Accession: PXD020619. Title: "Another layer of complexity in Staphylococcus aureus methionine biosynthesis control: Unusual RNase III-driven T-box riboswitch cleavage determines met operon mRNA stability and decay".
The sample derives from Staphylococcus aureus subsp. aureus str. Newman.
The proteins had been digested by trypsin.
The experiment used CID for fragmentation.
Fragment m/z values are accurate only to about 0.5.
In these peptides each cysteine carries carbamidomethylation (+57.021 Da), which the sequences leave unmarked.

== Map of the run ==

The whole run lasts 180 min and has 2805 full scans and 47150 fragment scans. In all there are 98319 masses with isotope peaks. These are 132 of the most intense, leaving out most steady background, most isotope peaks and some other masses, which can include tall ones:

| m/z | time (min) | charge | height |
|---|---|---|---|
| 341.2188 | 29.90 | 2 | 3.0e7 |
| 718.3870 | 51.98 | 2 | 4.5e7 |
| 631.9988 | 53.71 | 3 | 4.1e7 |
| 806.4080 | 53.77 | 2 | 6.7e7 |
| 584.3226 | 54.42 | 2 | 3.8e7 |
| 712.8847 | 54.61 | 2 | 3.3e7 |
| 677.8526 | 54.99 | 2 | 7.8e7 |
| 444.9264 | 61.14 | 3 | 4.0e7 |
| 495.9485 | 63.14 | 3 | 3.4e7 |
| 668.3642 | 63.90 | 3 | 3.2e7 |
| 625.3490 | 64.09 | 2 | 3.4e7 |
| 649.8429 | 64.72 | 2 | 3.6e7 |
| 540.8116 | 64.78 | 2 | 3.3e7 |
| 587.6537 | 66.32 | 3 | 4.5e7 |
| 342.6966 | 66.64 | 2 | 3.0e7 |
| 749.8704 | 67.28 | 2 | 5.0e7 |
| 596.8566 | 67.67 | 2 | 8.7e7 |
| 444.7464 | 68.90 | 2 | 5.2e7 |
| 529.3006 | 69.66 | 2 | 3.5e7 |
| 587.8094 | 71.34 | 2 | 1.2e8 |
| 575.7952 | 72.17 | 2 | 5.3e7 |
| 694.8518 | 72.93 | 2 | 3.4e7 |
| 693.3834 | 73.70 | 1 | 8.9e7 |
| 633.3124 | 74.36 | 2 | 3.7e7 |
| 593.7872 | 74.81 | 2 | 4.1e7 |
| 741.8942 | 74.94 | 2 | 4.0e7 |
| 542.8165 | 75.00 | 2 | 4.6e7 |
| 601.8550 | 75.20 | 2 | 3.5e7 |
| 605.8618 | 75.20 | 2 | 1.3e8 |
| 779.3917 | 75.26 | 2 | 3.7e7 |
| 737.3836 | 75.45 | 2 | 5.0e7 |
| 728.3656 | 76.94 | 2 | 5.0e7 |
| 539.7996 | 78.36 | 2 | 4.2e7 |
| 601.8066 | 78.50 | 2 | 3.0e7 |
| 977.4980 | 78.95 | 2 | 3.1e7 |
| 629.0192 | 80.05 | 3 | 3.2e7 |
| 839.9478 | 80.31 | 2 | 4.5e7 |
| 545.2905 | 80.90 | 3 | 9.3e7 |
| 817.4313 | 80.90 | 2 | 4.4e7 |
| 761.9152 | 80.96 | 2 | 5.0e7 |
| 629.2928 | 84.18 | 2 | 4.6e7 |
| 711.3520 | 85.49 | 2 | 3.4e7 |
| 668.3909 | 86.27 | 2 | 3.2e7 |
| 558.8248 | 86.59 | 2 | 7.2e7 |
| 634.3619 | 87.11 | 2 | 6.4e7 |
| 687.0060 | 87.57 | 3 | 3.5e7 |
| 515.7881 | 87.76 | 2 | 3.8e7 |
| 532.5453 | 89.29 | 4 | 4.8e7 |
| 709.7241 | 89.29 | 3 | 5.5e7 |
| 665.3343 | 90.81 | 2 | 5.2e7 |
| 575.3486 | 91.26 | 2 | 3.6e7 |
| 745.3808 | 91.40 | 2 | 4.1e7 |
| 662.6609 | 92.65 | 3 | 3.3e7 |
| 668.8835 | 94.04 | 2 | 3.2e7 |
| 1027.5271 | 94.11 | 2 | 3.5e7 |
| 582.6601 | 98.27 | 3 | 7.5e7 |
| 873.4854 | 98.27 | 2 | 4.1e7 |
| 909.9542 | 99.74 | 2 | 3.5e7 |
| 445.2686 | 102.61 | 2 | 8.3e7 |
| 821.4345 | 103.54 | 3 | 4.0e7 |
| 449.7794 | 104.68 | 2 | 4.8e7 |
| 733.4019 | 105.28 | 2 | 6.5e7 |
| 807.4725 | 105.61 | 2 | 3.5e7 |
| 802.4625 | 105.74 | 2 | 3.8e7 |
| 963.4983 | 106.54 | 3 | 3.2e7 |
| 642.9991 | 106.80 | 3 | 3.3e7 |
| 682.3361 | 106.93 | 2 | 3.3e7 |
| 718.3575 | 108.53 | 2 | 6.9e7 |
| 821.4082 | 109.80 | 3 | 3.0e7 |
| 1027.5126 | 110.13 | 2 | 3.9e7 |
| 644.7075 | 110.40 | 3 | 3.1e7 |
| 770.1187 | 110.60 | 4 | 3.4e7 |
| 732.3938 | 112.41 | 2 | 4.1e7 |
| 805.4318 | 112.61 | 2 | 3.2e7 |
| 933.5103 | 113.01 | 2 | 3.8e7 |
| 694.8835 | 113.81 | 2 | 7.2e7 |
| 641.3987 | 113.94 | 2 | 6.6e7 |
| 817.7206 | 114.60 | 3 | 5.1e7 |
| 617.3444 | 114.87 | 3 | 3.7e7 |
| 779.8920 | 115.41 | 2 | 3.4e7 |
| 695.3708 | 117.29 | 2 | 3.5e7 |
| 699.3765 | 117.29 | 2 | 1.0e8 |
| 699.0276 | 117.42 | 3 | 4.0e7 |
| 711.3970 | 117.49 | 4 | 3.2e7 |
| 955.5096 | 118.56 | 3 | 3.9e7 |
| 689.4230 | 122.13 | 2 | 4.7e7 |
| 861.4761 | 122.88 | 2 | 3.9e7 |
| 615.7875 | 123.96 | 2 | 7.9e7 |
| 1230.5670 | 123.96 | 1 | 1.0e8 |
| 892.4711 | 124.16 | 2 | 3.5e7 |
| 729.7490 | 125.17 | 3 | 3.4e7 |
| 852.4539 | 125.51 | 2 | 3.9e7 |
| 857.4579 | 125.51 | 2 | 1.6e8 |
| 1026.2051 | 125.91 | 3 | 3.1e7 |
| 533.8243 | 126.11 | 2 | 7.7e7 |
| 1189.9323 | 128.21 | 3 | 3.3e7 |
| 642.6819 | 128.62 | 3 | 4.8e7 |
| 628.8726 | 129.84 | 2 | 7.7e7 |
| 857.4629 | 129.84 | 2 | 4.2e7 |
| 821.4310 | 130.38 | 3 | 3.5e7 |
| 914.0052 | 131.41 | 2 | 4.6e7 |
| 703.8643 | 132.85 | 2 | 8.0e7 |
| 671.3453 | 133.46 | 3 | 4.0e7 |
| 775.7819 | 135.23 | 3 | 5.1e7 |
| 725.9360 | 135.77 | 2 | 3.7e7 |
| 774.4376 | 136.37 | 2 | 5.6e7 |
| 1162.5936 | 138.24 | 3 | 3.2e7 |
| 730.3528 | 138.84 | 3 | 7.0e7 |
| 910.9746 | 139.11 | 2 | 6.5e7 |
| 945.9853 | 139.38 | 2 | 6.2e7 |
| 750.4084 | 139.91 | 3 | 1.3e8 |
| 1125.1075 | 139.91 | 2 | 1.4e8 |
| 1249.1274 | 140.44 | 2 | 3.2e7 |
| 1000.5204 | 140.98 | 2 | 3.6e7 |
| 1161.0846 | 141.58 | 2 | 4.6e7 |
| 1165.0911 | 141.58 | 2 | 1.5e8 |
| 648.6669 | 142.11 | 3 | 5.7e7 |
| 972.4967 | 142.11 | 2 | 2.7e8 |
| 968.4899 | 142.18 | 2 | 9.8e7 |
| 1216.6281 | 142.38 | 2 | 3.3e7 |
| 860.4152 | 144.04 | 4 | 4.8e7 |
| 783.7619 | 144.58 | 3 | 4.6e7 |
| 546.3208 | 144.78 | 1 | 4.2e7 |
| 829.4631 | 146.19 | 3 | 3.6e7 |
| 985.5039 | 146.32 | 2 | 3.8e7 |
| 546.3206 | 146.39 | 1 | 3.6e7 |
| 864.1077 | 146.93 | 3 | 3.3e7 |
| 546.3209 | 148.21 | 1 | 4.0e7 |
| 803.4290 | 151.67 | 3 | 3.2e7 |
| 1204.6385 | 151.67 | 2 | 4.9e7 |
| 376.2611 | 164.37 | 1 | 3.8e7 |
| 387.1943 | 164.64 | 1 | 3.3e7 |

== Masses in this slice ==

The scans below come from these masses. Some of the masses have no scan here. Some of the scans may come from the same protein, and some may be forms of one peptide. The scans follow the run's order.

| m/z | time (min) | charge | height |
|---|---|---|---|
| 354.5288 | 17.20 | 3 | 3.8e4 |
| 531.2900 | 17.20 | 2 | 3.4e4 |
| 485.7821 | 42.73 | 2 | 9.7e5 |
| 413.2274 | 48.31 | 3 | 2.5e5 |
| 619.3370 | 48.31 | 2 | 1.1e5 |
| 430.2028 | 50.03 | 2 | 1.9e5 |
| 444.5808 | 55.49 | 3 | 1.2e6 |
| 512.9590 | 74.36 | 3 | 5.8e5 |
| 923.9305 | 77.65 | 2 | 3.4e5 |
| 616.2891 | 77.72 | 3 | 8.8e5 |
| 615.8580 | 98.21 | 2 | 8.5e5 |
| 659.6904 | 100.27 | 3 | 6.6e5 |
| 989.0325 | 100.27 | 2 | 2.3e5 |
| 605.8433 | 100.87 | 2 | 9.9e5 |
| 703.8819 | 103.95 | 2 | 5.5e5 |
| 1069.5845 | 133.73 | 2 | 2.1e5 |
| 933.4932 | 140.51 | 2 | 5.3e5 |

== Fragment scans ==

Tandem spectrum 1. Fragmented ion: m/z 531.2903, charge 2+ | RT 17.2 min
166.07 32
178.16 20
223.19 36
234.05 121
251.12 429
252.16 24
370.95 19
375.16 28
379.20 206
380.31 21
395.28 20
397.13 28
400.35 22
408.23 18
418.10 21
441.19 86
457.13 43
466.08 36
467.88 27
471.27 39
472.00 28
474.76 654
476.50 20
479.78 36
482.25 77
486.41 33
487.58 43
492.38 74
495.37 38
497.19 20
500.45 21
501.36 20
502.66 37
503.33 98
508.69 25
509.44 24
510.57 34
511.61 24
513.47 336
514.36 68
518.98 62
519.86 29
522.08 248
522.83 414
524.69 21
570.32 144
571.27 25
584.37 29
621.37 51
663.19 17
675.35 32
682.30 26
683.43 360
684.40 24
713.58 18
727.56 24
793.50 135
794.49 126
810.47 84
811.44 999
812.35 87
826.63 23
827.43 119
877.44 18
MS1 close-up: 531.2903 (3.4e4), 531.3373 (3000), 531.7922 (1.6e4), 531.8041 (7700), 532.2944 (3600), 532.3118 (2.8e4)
Peptide: IHQIEQQR(+10) 99%
From: Bifunctional protein PyrR (pyrR, A6QG99)
Assigned peaks:
166.07 32 unassigned
178.16 20 unassigned
223.19 36 a(2)+
234.05 121 unassigned
251.12 429 b(2)+
252.16 24 unassigned
370.95 19 unassigned
375.16 28 unassigned
379.20 206 b(3)+
380.31 21 b(3)+ M+1
395.28 20 unassigned
397.13 28 unassigned
400.35 22 unassigned
408.23 18 unassigned
418.10 21 unassigned
441.19 86 y(3)+
457.13 43 unassigned
466.08 36 unassigned
467.88 27 unassigned
471.27 39 unassigned
472.00 28 unassigned
474.76 654 y(7)++
476.50 20 unassigned
479.78 36 unassigned
482.25 77 unassigned
486.41 33 unassigned
487.58 43 unassigned
492.38 74 b(4)+
495.37 38 unassigned
497.19 20 unassigned
500.45 21 unassigned
501.36 20 unassigned
502.66 37 unassigned
503.33 98 unassigned
508.69 25 unassigned
509.44 24 unassigned
510.57 34 unassigned
511.61 24 unassigned
513.47 336 unassigned
514.36 68 unassigned
518.98 62 unassigned
519.86 29 unassigned
522.08 248 precursor-H2O++
522.83 414 unassigned
524.69 21 unassigned
570.32 144 y(4)+
571.27 25 y(4)+ M+1
584.37 29 unassigned
621.37 51 b(5)+
663.19 17 unassigned
675.35 32 unassigned
682.30 26 unassigned
683.43 360 y(5)+
684.40 24 y(5)+ M+1
713.58 18 unassigned
727.56 24 unassigned
793.50 135 y(6)-H2O+
794.49 126 unassigned
810.47 84 unassigned
811.44 999 y(6)+
812.35 87 y(6)+ M+1
826.63 23 unassigned
827.43 119 unassigned
877.44 18 b(7)+

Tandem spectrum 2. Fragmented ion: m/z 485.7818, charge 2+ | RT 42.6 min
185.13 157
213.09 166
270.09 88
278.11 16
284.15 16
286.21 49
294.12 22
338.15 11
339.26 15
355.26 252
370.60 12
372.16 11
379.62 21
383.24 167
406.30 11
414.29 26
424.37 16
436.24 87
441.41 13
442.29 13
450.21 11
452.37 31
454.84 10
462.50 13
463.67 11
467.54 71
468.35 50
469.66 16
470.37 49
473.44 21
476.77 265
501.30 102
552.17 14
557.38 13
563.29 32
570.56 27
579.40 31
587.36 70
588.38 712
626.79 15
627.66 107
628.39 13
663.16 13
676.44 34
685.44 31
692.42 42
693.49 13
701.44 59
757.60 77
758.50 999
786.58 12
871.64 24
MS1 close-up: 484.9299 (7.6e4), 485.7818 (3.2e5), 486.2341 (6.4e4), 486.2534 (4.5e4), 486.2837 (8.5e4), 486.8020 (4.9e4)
Peptide: VLGISSQTR(+10) 99%
From: Sigma factor sigB regulation protein (rsbU, A0A0H3KE27)
Assigned peaks:
185.13 157 y(1)+
213.09 166 b(2)+
270.09 88 b(3)+
278.11 16 unassigned
284.15 16 unassigned
286.21 49 y(2)+
294.12 22 unassigned
338.15 11 unassigned
339.26 15 unassigned
355.26 252 a(4)+
370.60 12 unassigned
372.16 11 unassigned
379.62 21 unassigned
383.24 167 b(4)+
406.30 11 unassigned
414.29 26 y(3)+
424.37 16 unassigned
436.24 87 y(8)++
441.41 13 unassigned
442.29 13 unassigned
450.21 11 unassigned
452.37 31 b(5)-H2O+
454.84 10 unassigned
462.50 13 unassigned
463.67 11 unassigned
467.54 71 unassigned
468.35 50 unassigned
469.66 16 unassigned
470.37 49 b(5)+
473.44 21 unassigned
476.77 265 precursor-H2O++
501.30 102 y(4)+
552.17 14 unassigned
557.38 13 b(6)+
563.29 32 unassigned
570.56 27 unassigned
579.40 31 unassigned
587.36 70 unassigned
588.38 712 y(5)+
626.79 15 unassigned
627.66 107 unassigned
628.39 13 unassigned
663.16 13 unassigned
676.44 34 unassigned
685.44 31 b(7)+
692.42 42 unassigned
693.49 13 unassigned
701.44 59 y(6)+
757.60 77 unassigned
758.50 999 y(7)+
786.58 12 unassigned
871.64 24 y(8)+

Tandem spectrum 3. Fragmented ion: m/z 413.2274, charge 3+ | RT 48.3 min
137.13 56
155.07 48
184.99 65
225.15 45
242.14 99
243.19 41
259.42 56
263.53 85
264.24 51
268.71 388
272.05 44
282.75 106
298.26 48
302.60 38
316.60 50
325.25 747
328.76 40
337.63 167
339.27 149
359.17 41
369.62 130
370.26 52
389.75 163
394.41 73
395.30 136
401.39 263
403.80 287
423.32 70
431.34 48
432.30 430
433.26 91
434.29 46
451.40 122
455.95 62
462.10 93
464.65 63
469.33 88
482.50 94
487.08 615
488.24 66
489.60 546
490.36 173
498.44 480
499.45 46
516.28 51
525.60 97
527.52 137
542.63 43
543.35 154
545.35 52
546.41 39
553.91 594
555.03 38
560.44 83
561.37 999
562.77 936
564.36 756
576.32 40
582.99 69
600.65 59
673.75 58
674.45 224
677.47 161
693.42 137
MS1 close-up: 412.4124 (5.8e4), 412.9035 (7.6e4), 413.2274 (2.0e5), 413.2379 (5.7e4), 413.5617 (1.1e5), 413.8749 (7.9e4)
Peptide: IAHEILEYNK(+8) 99%
From: Bifunctional protein PyrR (pyrR, A6QG99)
Assigned peaks:
137.13 56 y(1)-H2O+
155.07 48 unassigned
184.99 65 unassigned
225.15 45 unassigned
242.14 99 unassigned
243.19 41 unassigned
259.42 56 unassigned
263.53 85 unassigned
264.24 51 unassigned
268.71 388 unassigned
272.05 44 unassigned
282.75 106 b(5)++
298.26 48 unassigned
302.60 38 unassigned
316.60 50 unassigned
325.25 747 unassigned
328.76 40 unassigned
337.63 167 y(5)++
339.27 149 b(6)++
359.17 41 unassigned
369.62 130 unassigned
370.26 52 unassigned
389.75 163 unassigned
394.41 73 y(6)++
395.30 136 unassigned
401.39 263 unassigned
403.80 287 b(7)++
423.32 70 unassigned
431.34 48 unassigned
432.30 430 y(3)+
433.26 91 unassigned
434.29 46 unassigned
451.40 122 b(4)+
455.95 62 unassigned
462.10 93 unassigned
464.65 63 unassigned
469.33 88 unassigned
482.50 94 unassigned
487.08 615 unassigned
488.24 66 unassigned
489.60 546 unassigned
490.36 173 unassigned
498.44 480 unassigned
499.45 46 unassigned
516.28 51 unassigned
525.60 97 unassigned
527.52 137 y(8)++
542.63 43 unassigned
543.35 154 y(4)-H2O+
545.35 52 unassigned
546.41 39 unassigned
553.91 594 unassigned
555.03 38 unassigned
560.44 83 unassigned
561.37 999 y(4)+
562.77 936 y(9)++
564.36 756 b(5)+
576.32 40 unassigned
582.99 69 unassigned
600.65 59 unassigned
673.75 58 unassigned
674.45 224 y(5)+
677.47 161 b(6)+
693.42 137 unassigned

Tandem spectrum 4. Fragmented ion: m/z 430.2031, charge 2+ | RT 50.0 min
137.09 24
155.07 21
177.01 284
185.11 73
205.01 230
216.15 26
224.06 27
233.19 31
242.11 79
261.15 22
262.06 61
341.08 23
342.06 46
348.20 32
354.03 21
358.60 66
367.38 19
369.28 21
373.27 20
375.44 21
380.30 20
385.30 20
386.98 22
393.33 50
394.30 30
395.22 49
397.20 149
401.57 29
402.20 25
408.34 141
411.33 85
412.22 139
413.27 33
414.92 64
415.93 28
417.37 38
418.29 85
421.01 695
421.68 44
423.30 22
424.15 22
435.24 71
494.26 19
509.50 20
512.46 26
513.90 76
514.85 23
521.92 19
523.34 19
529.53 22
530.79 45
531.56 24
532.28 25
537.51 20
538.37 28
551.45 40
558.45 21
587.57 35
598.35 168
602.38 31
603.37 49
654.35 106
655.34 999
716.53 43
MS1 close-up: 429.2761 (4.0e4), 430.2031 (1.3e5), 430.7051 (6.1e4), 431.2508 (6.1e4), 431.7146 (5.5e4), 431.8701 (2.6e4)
Peptide: GFGYSYR(+10) 99%
From: Sigma factor sigB regulation protein (rsbU, A0A0H3KE27)
Assigned peaks:
137.09 24 unassigned
155.07 21 unassigned
177.01 284 a(2)+
185.11 73 y(1)+
205.01 230 b(2)+
216.15 26 unassigned
224.06 27 unassigned
233.19 31 unassigned
242.11 79 unassigned
261.15 22 unassigned
262.06 61 b(3)+
341.08 23 unassigned
342.06 46 unassigned
348.20 32 y(2)+
354.03 21 unassigned
358.60 66 unassigned
367.38 19 unassigned
369.28 21 unassigned
373.27 20 unassigned
375.44 21 unassigned
380.30 20 unassigned
385.30 20 unassigned
386.98 22 unassigned
393.33 50 unassigned
394.30 30 unassigned
395.22 49 unassigned
397.20 149 a(4)+
401.57 29 unassigned
402.20 25 unassigned
408.34 141 unassigned
411.33 85 unassigned
412.22 139 unassigned
413.27 33 unassigned
414.92 64 unassigned
415.93 28 unassigned
417.37 38 unassigned
418.29 85 y(3)-NH3+
421.01 695 precursor-H2O++
421.68 44 unassigned
423.30 22 unassigned
424.15 22 unassigned
435.24 71 y(3)+
494.26 19 b(5)-H2O+
509.50 20 unassigned
512.46 26 unassigned
513.90 76 unassigned
514.85 23 unassigned
521.92 19 unassigned
523.34 19 unassigned
529.53 22 unassigned
530.79 45 unassigned
531.56 24 unassigned
532.28 25 unassigned
537.51 20 unassigned
538.37 28 unassigned
551.45 40 unassigned
558.45 21 unassigned
587.57 35 unassigned
598.35 168 y(4)+
602.38 31 unassigned
603.37 49 unassigned
654.35 106 unassigned
655.34 999 y(5)+
716.53 43 unassigned

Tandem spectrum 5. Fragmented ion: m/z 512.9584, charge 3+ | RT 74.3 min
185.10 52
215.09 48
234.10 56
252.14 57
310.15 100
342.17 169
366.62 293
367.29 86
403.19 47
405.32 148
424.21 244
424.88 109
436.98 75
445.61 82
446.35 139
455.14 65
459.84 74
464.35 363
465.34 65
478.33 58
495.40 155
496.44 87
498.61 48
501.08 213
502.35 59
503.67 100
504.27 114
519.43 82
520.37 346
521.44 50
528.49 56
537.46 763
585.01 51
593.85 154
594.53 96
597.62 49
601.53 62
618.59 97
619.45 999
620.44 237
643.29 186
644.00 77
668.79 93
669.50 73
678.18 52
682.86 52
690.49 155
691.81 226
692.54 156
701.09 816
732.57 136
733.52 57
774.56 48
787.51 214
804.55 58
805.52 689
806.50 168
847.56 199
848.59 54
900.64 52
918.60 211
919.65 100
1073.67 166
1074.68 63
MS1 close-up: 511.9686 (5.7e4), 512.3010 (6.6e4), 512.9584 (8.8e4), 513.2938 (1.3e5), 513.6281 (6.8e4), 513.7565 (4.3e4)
Peptide: K(+8)DVLPEDIVDIHK(+8) 99%
From: Sigma factor sigB regulation protein (rsbU, A0A0H3KE27)
Assigned peaks:
185.10 52 unassigned
215.09 48 unassigned
234.10 56 unassigned
252.14 57 b(2)+
310.15 100 unassigned
342.17 169 unassigned
366.62 293 y(6)++
367.29 86 unassigned
403.19 47 unassigned
405.32 148 y(3)+
424.21 244 y(7)++
424.88 109 unassigned
436.98 75 unassigned
445.61 82 unassigned
446.35 139 b(4)-H2O+
455.14 65 unassigned
459.84 74 b(8)++
464.35 363 b(4)+
465.34 65 b(4)+ M+1
478.33 58 unassigned
495.40 155 unassigned
496.44 87 unassigned
498.61 48 unassigned
501.08 213 unassigned
502.35 59 y(4)-H2O+
503.67 100 unassigned
504.27 114 unassigned
519.43 82 unassigned
520.37 346 y(4)+
521.44 50 y(4)+ M+1
528.49 56 y(9)-H2O++
537.46 763 y(9)++
585.01 51 y(10)-H2O++
593.85 154 y(10)++
594.53 96 unassigned
597.62 49 unassigned
601.53 62 y(5)-H2O+
618.59 97 unassigned
619.45 999 y(5)+
620.44 237 y(5)+ M+1
643.29 186 y(11)++
644.00 77 unassigned
668.79 93 unassigned
669.50 73 unassigned
678.18 52 unassigned
682.86 52 unassigned
690.49 155 b(6)+
691.81 226 b(12)++ or y(12)-H2O++
692.54 156 unassigned
701.09 816 y(12)++
732.57 136 y(6)+
733.52 57 y(6)+ M+1
774.56 48 unassigned
787.51 214 b(7)-H2O+
804.55 58 unassigned
805.52 689 b(7)+
806.50 168 b(7)+ M+1
847.56 199 y(7)+
848.59 54 y(7)+ M+1
900.64 52 b(8)-H2O+
918.60 211 b(8)+
919.65 100 b(8)+ M+1
1073.67 166 y(9)+
1074.68 63 y(9)+ M+1

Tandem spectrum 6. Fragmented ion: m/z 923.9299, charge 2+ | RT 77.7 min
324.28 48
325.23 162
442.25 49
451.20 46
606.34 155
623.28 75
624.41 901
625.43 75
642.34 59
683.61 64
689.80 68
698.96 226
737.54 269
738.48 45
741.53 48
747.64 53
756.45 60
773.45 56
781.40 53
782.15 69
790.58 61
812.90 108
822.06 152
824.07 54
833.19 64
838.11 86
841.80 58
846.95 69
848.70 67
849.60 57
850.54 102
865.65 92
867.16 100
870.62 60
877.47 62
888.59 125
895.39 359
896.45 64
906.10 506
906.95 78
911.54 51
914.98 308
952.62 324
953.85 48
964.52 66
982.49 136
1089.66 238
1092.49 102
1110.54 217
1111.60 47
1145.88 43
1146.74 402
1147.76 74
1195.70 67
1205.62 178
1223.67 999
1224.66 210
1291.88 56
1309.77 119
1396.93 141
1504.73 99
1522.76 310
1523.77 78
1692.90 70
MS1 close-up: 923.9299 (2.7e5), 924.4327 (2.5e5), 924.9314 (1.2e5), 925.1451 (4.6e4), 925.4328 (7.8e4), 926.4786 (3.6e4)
Peptide: FGMDSYGHSQLPSDGLK(+8) 99%
From: Sigma factor sigB regulation protein (rsbU, A0A0H3KE27)
Assigned peaks:
324.28 48 unassigned
325.23 162 y(3)+
442.25 49 unassigned
451.20 46 b(4)+
606.34 155 y(6)-H2O+
623.28 75 unassigned
624.41 901 y(6)+
625.43 75 y(6)+ M+1
642.34 59 unassigned
683.61 64 unassigned
689.80 68 unassigned
698.96 226 y(13)++
737.54 269 y(7)+
738.48 45 y(7)+ M+1
741.53 48 unassigned
747.64 53 unassigned
756.45 60 y(14)++
773.45 56 unassigned
781.40 53 unassigned
782.15 69 unassigned
790.58 61 unassigned
812.90 108 y(15)-H2O++
822.06 152 y(15)++
824.07 54 unassigned
833.19 64 unassigned
838.11 86 b(16)-H2O++
841.80 58 unassigned
846.95 69 b(16)++
848.70 67 y(8)-NH3+
849.60 57 unassigned
850.54 102 y(16)++
865.65 92 y(8)+
867.16 100 unassigned
870.62 60 unassigned
877.47 62 b(8)-H2O+
888.59 125 unassigned
895.39 359 b(8)+
896.45 64 b(8)+ M+1
906.10 506 unassigned
906.95 78 unassigned
911.54 51 unassigned
914.98 308 precursor-H2O++
952.62 324 y(9)+
953.85 48 unassigned
964.52 66 b(9)-H2O+
982.49 136 b(9)+
1089.66 238 y(10)+
1092.49 102 b(10)-H2O+
1110.54 217 b(10)+
1111.60 47 b(10)+ M+1
1145.88 43 unassigned
1146.74 402 y(11)+
1147.76 74 y(11)+ M+1
1195.70 67 a(11)+
1205.62 178 b(11)-H2O+
1223.67 999 b(11)+
1224.66 210 b(11)+ M+1
1291.88 56 y(12)-H2O+
1309.77 119 y(12)+
1396.93 141 y(13)+
1504.73 99 b(14)-H2O+
1522.76 310 b(14)+
1523.77 78 b(14)+ M+1
1692.90 70 b(16)+

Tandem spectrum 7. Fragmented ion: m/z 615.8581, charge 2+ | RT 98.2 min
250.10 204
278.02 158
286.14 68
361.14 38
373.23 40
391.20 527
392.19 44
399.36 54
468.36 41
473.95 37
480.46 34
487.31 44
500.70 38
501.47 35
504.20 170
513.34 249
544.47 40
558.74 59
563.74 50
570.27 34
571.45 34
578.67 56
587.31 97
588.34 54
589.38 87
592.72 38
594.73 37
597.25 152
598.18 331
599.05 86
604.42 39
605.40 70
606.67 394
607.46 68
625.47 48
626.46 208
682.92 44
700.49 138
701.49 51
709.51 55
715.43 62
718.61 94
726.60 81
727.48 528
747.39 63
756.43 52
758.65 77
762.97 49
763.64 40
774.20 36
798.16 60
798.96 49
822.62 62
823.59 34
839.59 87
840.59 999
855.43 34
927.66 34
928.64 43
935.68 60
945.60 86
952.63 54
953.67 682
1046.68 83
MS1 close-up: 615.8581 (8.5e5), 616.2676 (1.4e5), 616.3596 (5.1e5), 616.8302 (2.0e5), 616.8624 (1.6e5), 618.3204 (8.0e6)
Peptide: NYILTLNLTR(+10) 99%
From: Sigma factor sigB regulation protein (rsbU, A0A0H3KE27)
Assigned peaks:
250.10 204 a(2)+
278.02 158 b(2)+
286.14 68 y(2)+
361.14 38 unassigned
373.23 40 b(3)-H2O+
391.20 527 b(3)+
392.19 44 b(3)+ M+1
399.36 54 y(3)+
468.36 41 unassigned
473.95 37 unassigned
480.46 34 unassigned
487.31 44 b(4)-NH3+
500.70 38 unassigned
501.47 35 unassigned
504.20 170 b(4)+
513.34 249 y(4)+
544.47 40 unassigned
558.74 59 unassigned
563.74 50 unassigned
570.27 34 unassigned
571.45 34 unassigned
578.67 56 unassigned
587.31 97 b(5)-H2O+
588.34 54 unassigned
589.38 87 unassigned
592.72 38 unassigned
594.73 37 unassigned
597.25 152 unassigned
598.18 331 unassigned
599.05 86 unassigned
604.42 39 unassigned
605.40 70 b(5)+
606.67 394 precursor-H2O++
607.46 68 unassigned
625.47 48 unassigned
626.46 208 y(5)+
682.92 44 unassigned
700.49 138 b(6)-H2O+
701.49 51 unassigned
709.51 55 y(6)-H2O+
715.43 62 unassigned
718.61 94 b(6)+
726.60 81 unassigned
727.48 528 y(6)+
747.39 63 unassigned
756.43 52 unassigned
758.65 77 unassigned
762.97 49 unassigned
763.64 40 unassigned
774.20 36 unassigned
798.16 60 unassigned
798.96 49 unassigned
822.62 62 y(7)-H2O+
823.59 34 unassigned
839.59 87 unassigned
840.59 999 y(7)+
855.43 34 unassigned
927.66 34 b(8)-H2O+
928.64 43 b(8)-NH3+
935.68 60 y(8)-H2O+
945.60 86 b(8)+
952.63 54 unassigned
953.67 682 y(8)+
1046.68 83 b(9)+

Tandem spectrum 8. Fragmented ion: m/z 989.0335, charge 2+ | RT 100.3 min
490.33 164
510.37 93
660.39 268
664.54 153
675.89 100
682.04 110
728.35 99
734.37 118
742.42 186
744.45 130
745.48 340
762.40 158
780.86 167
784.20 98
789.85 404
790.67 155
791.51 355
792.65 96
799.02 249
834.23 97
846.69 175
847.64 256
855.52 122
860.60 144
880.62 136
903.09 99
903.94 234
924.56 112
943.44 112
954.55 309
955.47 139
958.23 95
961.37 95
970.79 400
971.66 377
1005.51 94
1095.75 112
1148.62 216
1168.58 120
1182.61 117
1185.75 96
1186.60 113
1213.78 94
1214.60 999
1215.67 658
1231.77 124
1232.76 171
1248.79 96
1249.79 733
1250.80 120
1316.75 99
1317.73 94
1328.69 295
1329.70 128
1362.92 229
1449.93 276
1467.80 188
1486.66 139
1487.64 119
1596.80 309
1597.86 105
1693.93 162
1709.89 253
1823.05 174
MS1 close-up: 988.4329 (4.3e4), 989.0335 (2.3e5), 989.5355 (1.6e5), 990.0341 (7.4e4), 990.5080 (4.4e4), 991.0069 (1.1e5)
Peptide: GLIDESLTCQDK(+8)VELIK(+8) 99%
From: Sigma factor sigB regulation protein (rsbU, A0A0H3KE27)
Assigned peaks:
490.33 164 unassigned
510.37 93 y(4)+ or b(5)-H2O+
660.39 268 unassigned
664.54 153 unassigned
675.89 100 unassigned
682.04 110 y(11)++
728.35 99 b(7)+
734.37 118 unassigned
742.42 186 unassigned
744.45 130 unassigned
745.48 340 y(6)+
762.40 158 unassigned
780.86 167 unassigned
784.20 98 unassigned
789.85 404 y(13)++
790.67 155 unassigned
791.51 355 unassigned
792.65 96 unassigned
799.02 249 unassigned
834.23 97 unassigned
846.69 175 unassigned
847.64 256 y(14)++
855.52 122 unassigned
860.60 144 y(7)+
880.62 136 unassigned
903.09 99 unassigned
903.94 234 unassigned
924.56 112 unassigned
943.44 112 unassigned
954.55 309 unassigned
955.47 139 unassigned
958.23 95 unassigned
961.37 95 unassigned
970.79 400 unassigned
971.66 377 unassigned
1005.51 94 unassigned
1095.75 112 unassigned
1148.62 216 y(9)+
1168.58 120 unassigned
1182.61 117 unassigned
1185.75 96 unassigned
1186.60 113 unassigned
1213.78 94 unassigned
1214.60 999 b(11)-H2O+
1215.67 658 b(11)-H2O+ M+1
1231.77 124 y(10)-H2O+
1232.76 171 b(11)+ or y(10)-NH3+
1248.79 96 unassigned
1249.79 733 y(10)+
1250.80 120 y(10)+ M+1
1316.75 99 unassigned
1317.73 94 unassigned
1328.69 295 unassigned
1329.70 128 unassigned
1362.92 229 y(11)+
1449.93 276 y(12)+
1467.80 188 b(13)+
1486.66 139 unassigned
1487.64 119 unassigned
1596.80 309 b(14)+
1597.86 105 b(14)+ M+1
1693.93 162 y(14)+
1709.89 253 b(15)+
1823.05 174 b(16)+

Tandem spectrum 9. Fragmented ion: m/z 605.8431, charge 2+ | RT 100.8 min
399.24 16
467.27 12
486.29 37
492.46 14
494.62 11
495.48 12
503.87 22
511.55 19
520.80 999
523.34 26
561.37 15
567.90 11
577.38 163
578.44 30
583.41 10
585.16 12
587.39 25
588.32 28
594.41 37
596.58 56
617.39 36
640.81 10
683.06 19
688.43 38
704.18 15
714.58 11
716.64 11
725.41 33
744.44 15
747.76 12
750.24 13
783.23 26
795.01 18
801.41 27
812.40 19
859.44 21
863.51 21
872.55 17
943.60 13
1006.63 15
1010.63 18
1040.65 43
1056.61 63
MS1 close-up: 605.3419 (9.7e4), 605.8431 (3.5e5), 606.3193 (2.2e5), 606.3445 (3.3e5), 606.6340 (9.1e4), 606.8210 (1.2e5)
Peptide: GIPAALAMSMIK(+8) 99%
From: Sigma factor sigB regulation protein (rsbU, A0A0H3KE27)
Assigned peaks:
399.24 16 unassigned
467.27 12 unassigned
486.29 37 y(4)+
492.46 14 unassigned
494.62 11 unassigned
495.48 12 unassigned
503.87 22 unassigned
511.55 19 unassigned
520.80 999 y(10)++
523.34 26 b(6)+
561.37 15 unassigned
567.90 11 unassigned
577.38 163 y(11)++
578.44 30 unassigned
583.41 10 unassigned
585.16 12 unassigned
587.39 25 unassigned
588.32 28 unassigned
594.41 37 b(7)+
596.58 56 unassigned
617.39 36 y(5)+
640.81 10 unassigned
683.06 19 unassigned
688.43 38 y(6)+
704.18 15 unassigned
714.58 11 unassigned
716.64 11 unassigned
725.41 33 b(8)+
744.44 15 unassigned
747.76 12 unassigned
750.24 13 unassigned
783.23 26 unassigned
795.01 18 unassigned
801.41 27 y(7)+
812.40 19 unassigned
859.44 21 unassigned
863.51 21 unassigned
872.55 17 unassigned
943.60 13 unassigned
1006.63 15 unassigned
1010.63 18 unassigned
1040.65 43 y(10)+
1056.61 63 b(11)+

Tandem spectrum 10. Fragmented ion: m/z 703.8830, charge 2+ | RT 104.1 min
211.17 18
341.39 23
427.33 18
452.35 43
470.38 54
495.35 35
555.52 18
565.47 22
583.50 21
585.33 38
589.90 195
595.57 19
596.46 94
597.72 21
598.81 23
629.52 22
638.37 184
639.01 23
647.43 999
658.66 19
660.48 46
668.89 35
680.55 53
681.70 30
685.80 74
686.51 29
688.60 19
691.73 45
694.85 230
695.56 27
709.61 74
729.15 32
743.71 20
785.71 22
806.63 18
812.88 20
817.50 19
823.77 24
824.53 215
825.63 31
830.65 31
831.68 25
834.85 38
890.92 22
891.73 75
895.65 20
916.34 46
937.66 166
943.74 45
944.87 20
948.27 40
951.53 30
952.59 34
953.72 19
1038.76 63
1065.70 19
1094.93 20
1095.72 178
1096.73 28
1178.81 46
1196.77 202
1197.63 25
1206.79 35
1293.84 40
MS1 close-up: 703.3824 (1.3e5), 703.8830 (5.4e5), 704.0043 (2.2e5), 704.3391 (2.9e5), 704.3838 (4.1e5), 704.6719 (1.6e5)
Peptide: IPTGTIDITYFR(+10) 99%
From: Bifunctional protein PyrR (pyrR, A6QG99)
Assigned peaks:
211.17 18 unassigned
341.39 23 a(4)+
427.33 18 unassigned
452.35 43 b(5)-H2O+
470.38 54 b(5)+
495.35 35 y(3)+
555.52 18 unassigned
565.47 22 b(6)-H2O+
583.50 21 b(6)+
585.33 38 unassigned
589.90 195 y(10)-H2O++
595.57 19 unassigned
596.46 94 y(4)+
597.72 21 unassigned
598.81 23 unassigned
629.52 22 unassigned
638.37 184 y(11)-H2O++
639.01 23 unassigned
647.43 999 y(11)++
658.66 19 unassigned
660.48 46 unassigned
668.89 35 unassigned
680.55 53 b(7)-H2O+
681.70 30 b(7)-H2O+ M+1
685.80 74 unassigned
686.51 29 unassigned
688.60 19 unassigned
691.73 45 unassigned
694.85 230 precursor-H2O++
695.56 27 unassigned
709.61 74 y(5)+
729.15 32 unassigned
743.71 20 unassigned
785.71 22 unassigned
806.63 18 unassigned
812.88 20 unassigned
817.50 19 unassigned
823.77 24 unassigned
824.53 215 y(6)+
825.63 31 y(6)+ M+1
830.65 31 unassigned
831.68 25 unassigned
834.85 38 unassigned
890.92 22 unassigned
891.73 75 unassigned
895.65 20 unassigned
916.34 46 unassigned
937.66 166 y(7)+
943.74 45 unassigned
944.87 20 unassigned
948.27 40 unassigned
951.53 30 unassigned
952.59 34 unassigned
953.72 19 unassigned
1038.76 63 y(8)+
1065.70 19 unassigned
1094.93 20 unassigned
1095.72 178 y(9)+
1096.73 28 y(9)+ M+1
1178.81 46 y(10)-H2O+
1196.77 202 y(10)+
1197.63 25 y(10)+ M+1
1206.79 35 unassigned
1293.84 40 y(11)+

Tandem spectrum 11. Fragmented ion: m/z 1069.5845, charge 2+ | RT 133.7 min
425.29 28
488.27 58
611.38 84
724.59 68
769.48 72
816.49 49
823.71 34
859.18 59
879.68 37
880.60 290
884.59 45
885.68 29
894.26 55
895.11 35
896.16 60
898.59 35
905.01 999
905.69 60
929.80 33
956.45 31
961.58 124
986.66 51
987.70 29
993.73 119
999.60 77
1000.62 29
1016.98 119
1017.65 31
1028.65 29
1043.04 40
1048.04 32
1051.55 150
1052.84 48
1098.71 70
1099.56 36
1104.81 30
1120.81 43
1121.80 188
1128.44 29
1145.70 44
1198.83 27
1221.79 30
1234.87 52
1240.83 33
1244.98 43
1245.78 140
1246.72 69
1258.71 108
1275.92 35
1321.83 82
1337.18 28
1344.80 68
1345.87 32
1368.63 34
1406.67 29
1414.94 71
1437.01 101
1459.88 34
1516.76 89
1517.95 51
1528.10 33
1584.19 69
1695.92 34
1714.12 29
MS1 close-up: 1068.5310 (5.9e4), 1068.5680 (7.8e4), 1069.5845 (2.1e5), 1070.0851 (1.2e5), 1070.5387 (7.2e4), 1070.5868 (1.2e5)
Peptide: TDIPQFDSIQIGVISVAAQK(+8) 99%
From: Sigma factor sigB regulation protein (rsbU, A0A0H3KE27)
Assigned peaks:
425.29 28 y(4)+
488.27 58 unassigned
611.38 84 y(6)+
724.59 68 y(7)+
769.48 72 unassigned
816.49 49 unassigned
823.71 34 y(8)+
859.18 59 unassigned
879.68 37 unassigned
880.60 290 y(9)+
884.59 45 unassigned
885.68 29 unassigned
894.26 55 unassigned
895.11 35 unassigned
896.16 60 unassigned
898.59 35 unassigned
905.01 999 y(17)++
905.69 60 unassigned
929.80 33 unassigned
956.45 31 unassigned
961.58 124 y(18)++
986.66 51 unassigned
987.70 29 unassigned
993.73 119 y(10)+
999.60 77 b(9)-H2O+
1000.62 29 unassigned
1016.98 119 unassigned
1017.65 31 b(9)+
1028.65 29 unassigned
1043.04 40 unassigned
1048.04 32 unassigned
1051.55 150 unassigned
1052.84 48 unassigned
1098.71 70 unassigned
1099.56 36 unassigned
1104.81 30 y(11)-NH3+
1120.81 43 unassigned
1121.80 188 y(11)+
1128.44 29 unassigned
1145.70 44 b(10)+
1198.83 27 unassigned
1221.79 30 unassigned
1234.87 52 y(12)+
1240.83 33 b(11)-H2O+
1244.98 43 unassigned
1245.78 140 unassigned
1246.72 69 unassigned
1258.71 108 b(11)+
1275.92 35 unassigned
1321.83 82 y(13)+
1337.18 28 unassigned
1344.80 68 unassigned
1345.87 32 unassigned
1368.63 34 unassigned
1406.67 29 unassigned
1414.94 71 b(13)+
1437.01 101 y(14)+
1459.88 34 unassigned
1516.76 89 unassigned
1517.95 51 unassigned
1528.10 33 b(14)+
1584.19 69 y(15)+
1695.92 34 b(16)-H2O+
1714.12 29 b(16)+

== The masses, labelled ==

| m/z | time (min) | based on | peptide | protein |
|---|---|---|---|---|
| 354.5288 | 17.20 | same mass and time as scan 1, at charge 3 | IHQIEQQR(+10) | pyrR |
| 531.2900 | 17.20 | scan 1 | IHQIEQQR(+10) | pyrR |
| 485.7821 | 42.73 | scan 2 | VLGISSQTR(+10) | rsbU |
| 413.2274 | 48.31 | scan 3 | IAHEILEYNK(+8) | pyrR |
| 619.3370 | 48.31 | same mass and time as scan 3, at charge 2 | IAHEILEYNK(+8) | pyrR |
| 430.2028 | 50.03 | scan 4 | GFGYSYR(+10) | rsbU |
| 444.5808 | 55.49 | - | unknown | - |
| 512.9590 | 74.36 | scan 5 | K(+8)DVLPEDIVDIHK(+8) | rsbU |
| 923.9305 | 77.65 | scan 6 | FGMDSYGHSQLPSDGLK(+8) | rsbU |
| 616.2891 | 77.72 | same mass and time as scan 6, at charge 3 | FGMDSYGHSQLPSDGLK(+8) | rsbU |
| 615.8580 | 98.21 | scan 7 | NYILTLNLTR(+10) | rsbU |
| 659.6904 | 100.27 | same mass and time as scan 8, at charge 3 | GLIDESLTCQDK(+8)VELIK(+8) | rsbU |
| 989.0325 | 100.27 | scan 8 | GLIDESLTCQDK(+8)VELIK(+8) | rsbU |
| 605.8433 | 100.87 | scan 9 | GIPAALAMSMIK(+8) | rsbU |
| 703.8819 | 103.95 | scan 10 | IPTGTIDITYFR(+10) | pyrR |
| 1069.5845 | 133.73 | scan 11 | TDIPQFDSIQIGVISVAAQK(+8) | rsbU |
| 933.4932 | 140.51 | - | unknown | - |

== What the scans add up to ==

- Scans 1, 3 and 10: 3 peptides of Bifunctional protein PyrR (pyrR, A6QG99). These scans cover residues 19-28 and 53-72 of its 175 residues.
- Scans 2, 4, 5, 6, 7, 8, 9 and 11: 8 peptides of Sigma factor sigB regulation protein (rsbU, A0A0H3KE27). These scans cover residues 10-26, 38-60, 76-82, 111-130, 157-185 and 244-252 of its 333 residues.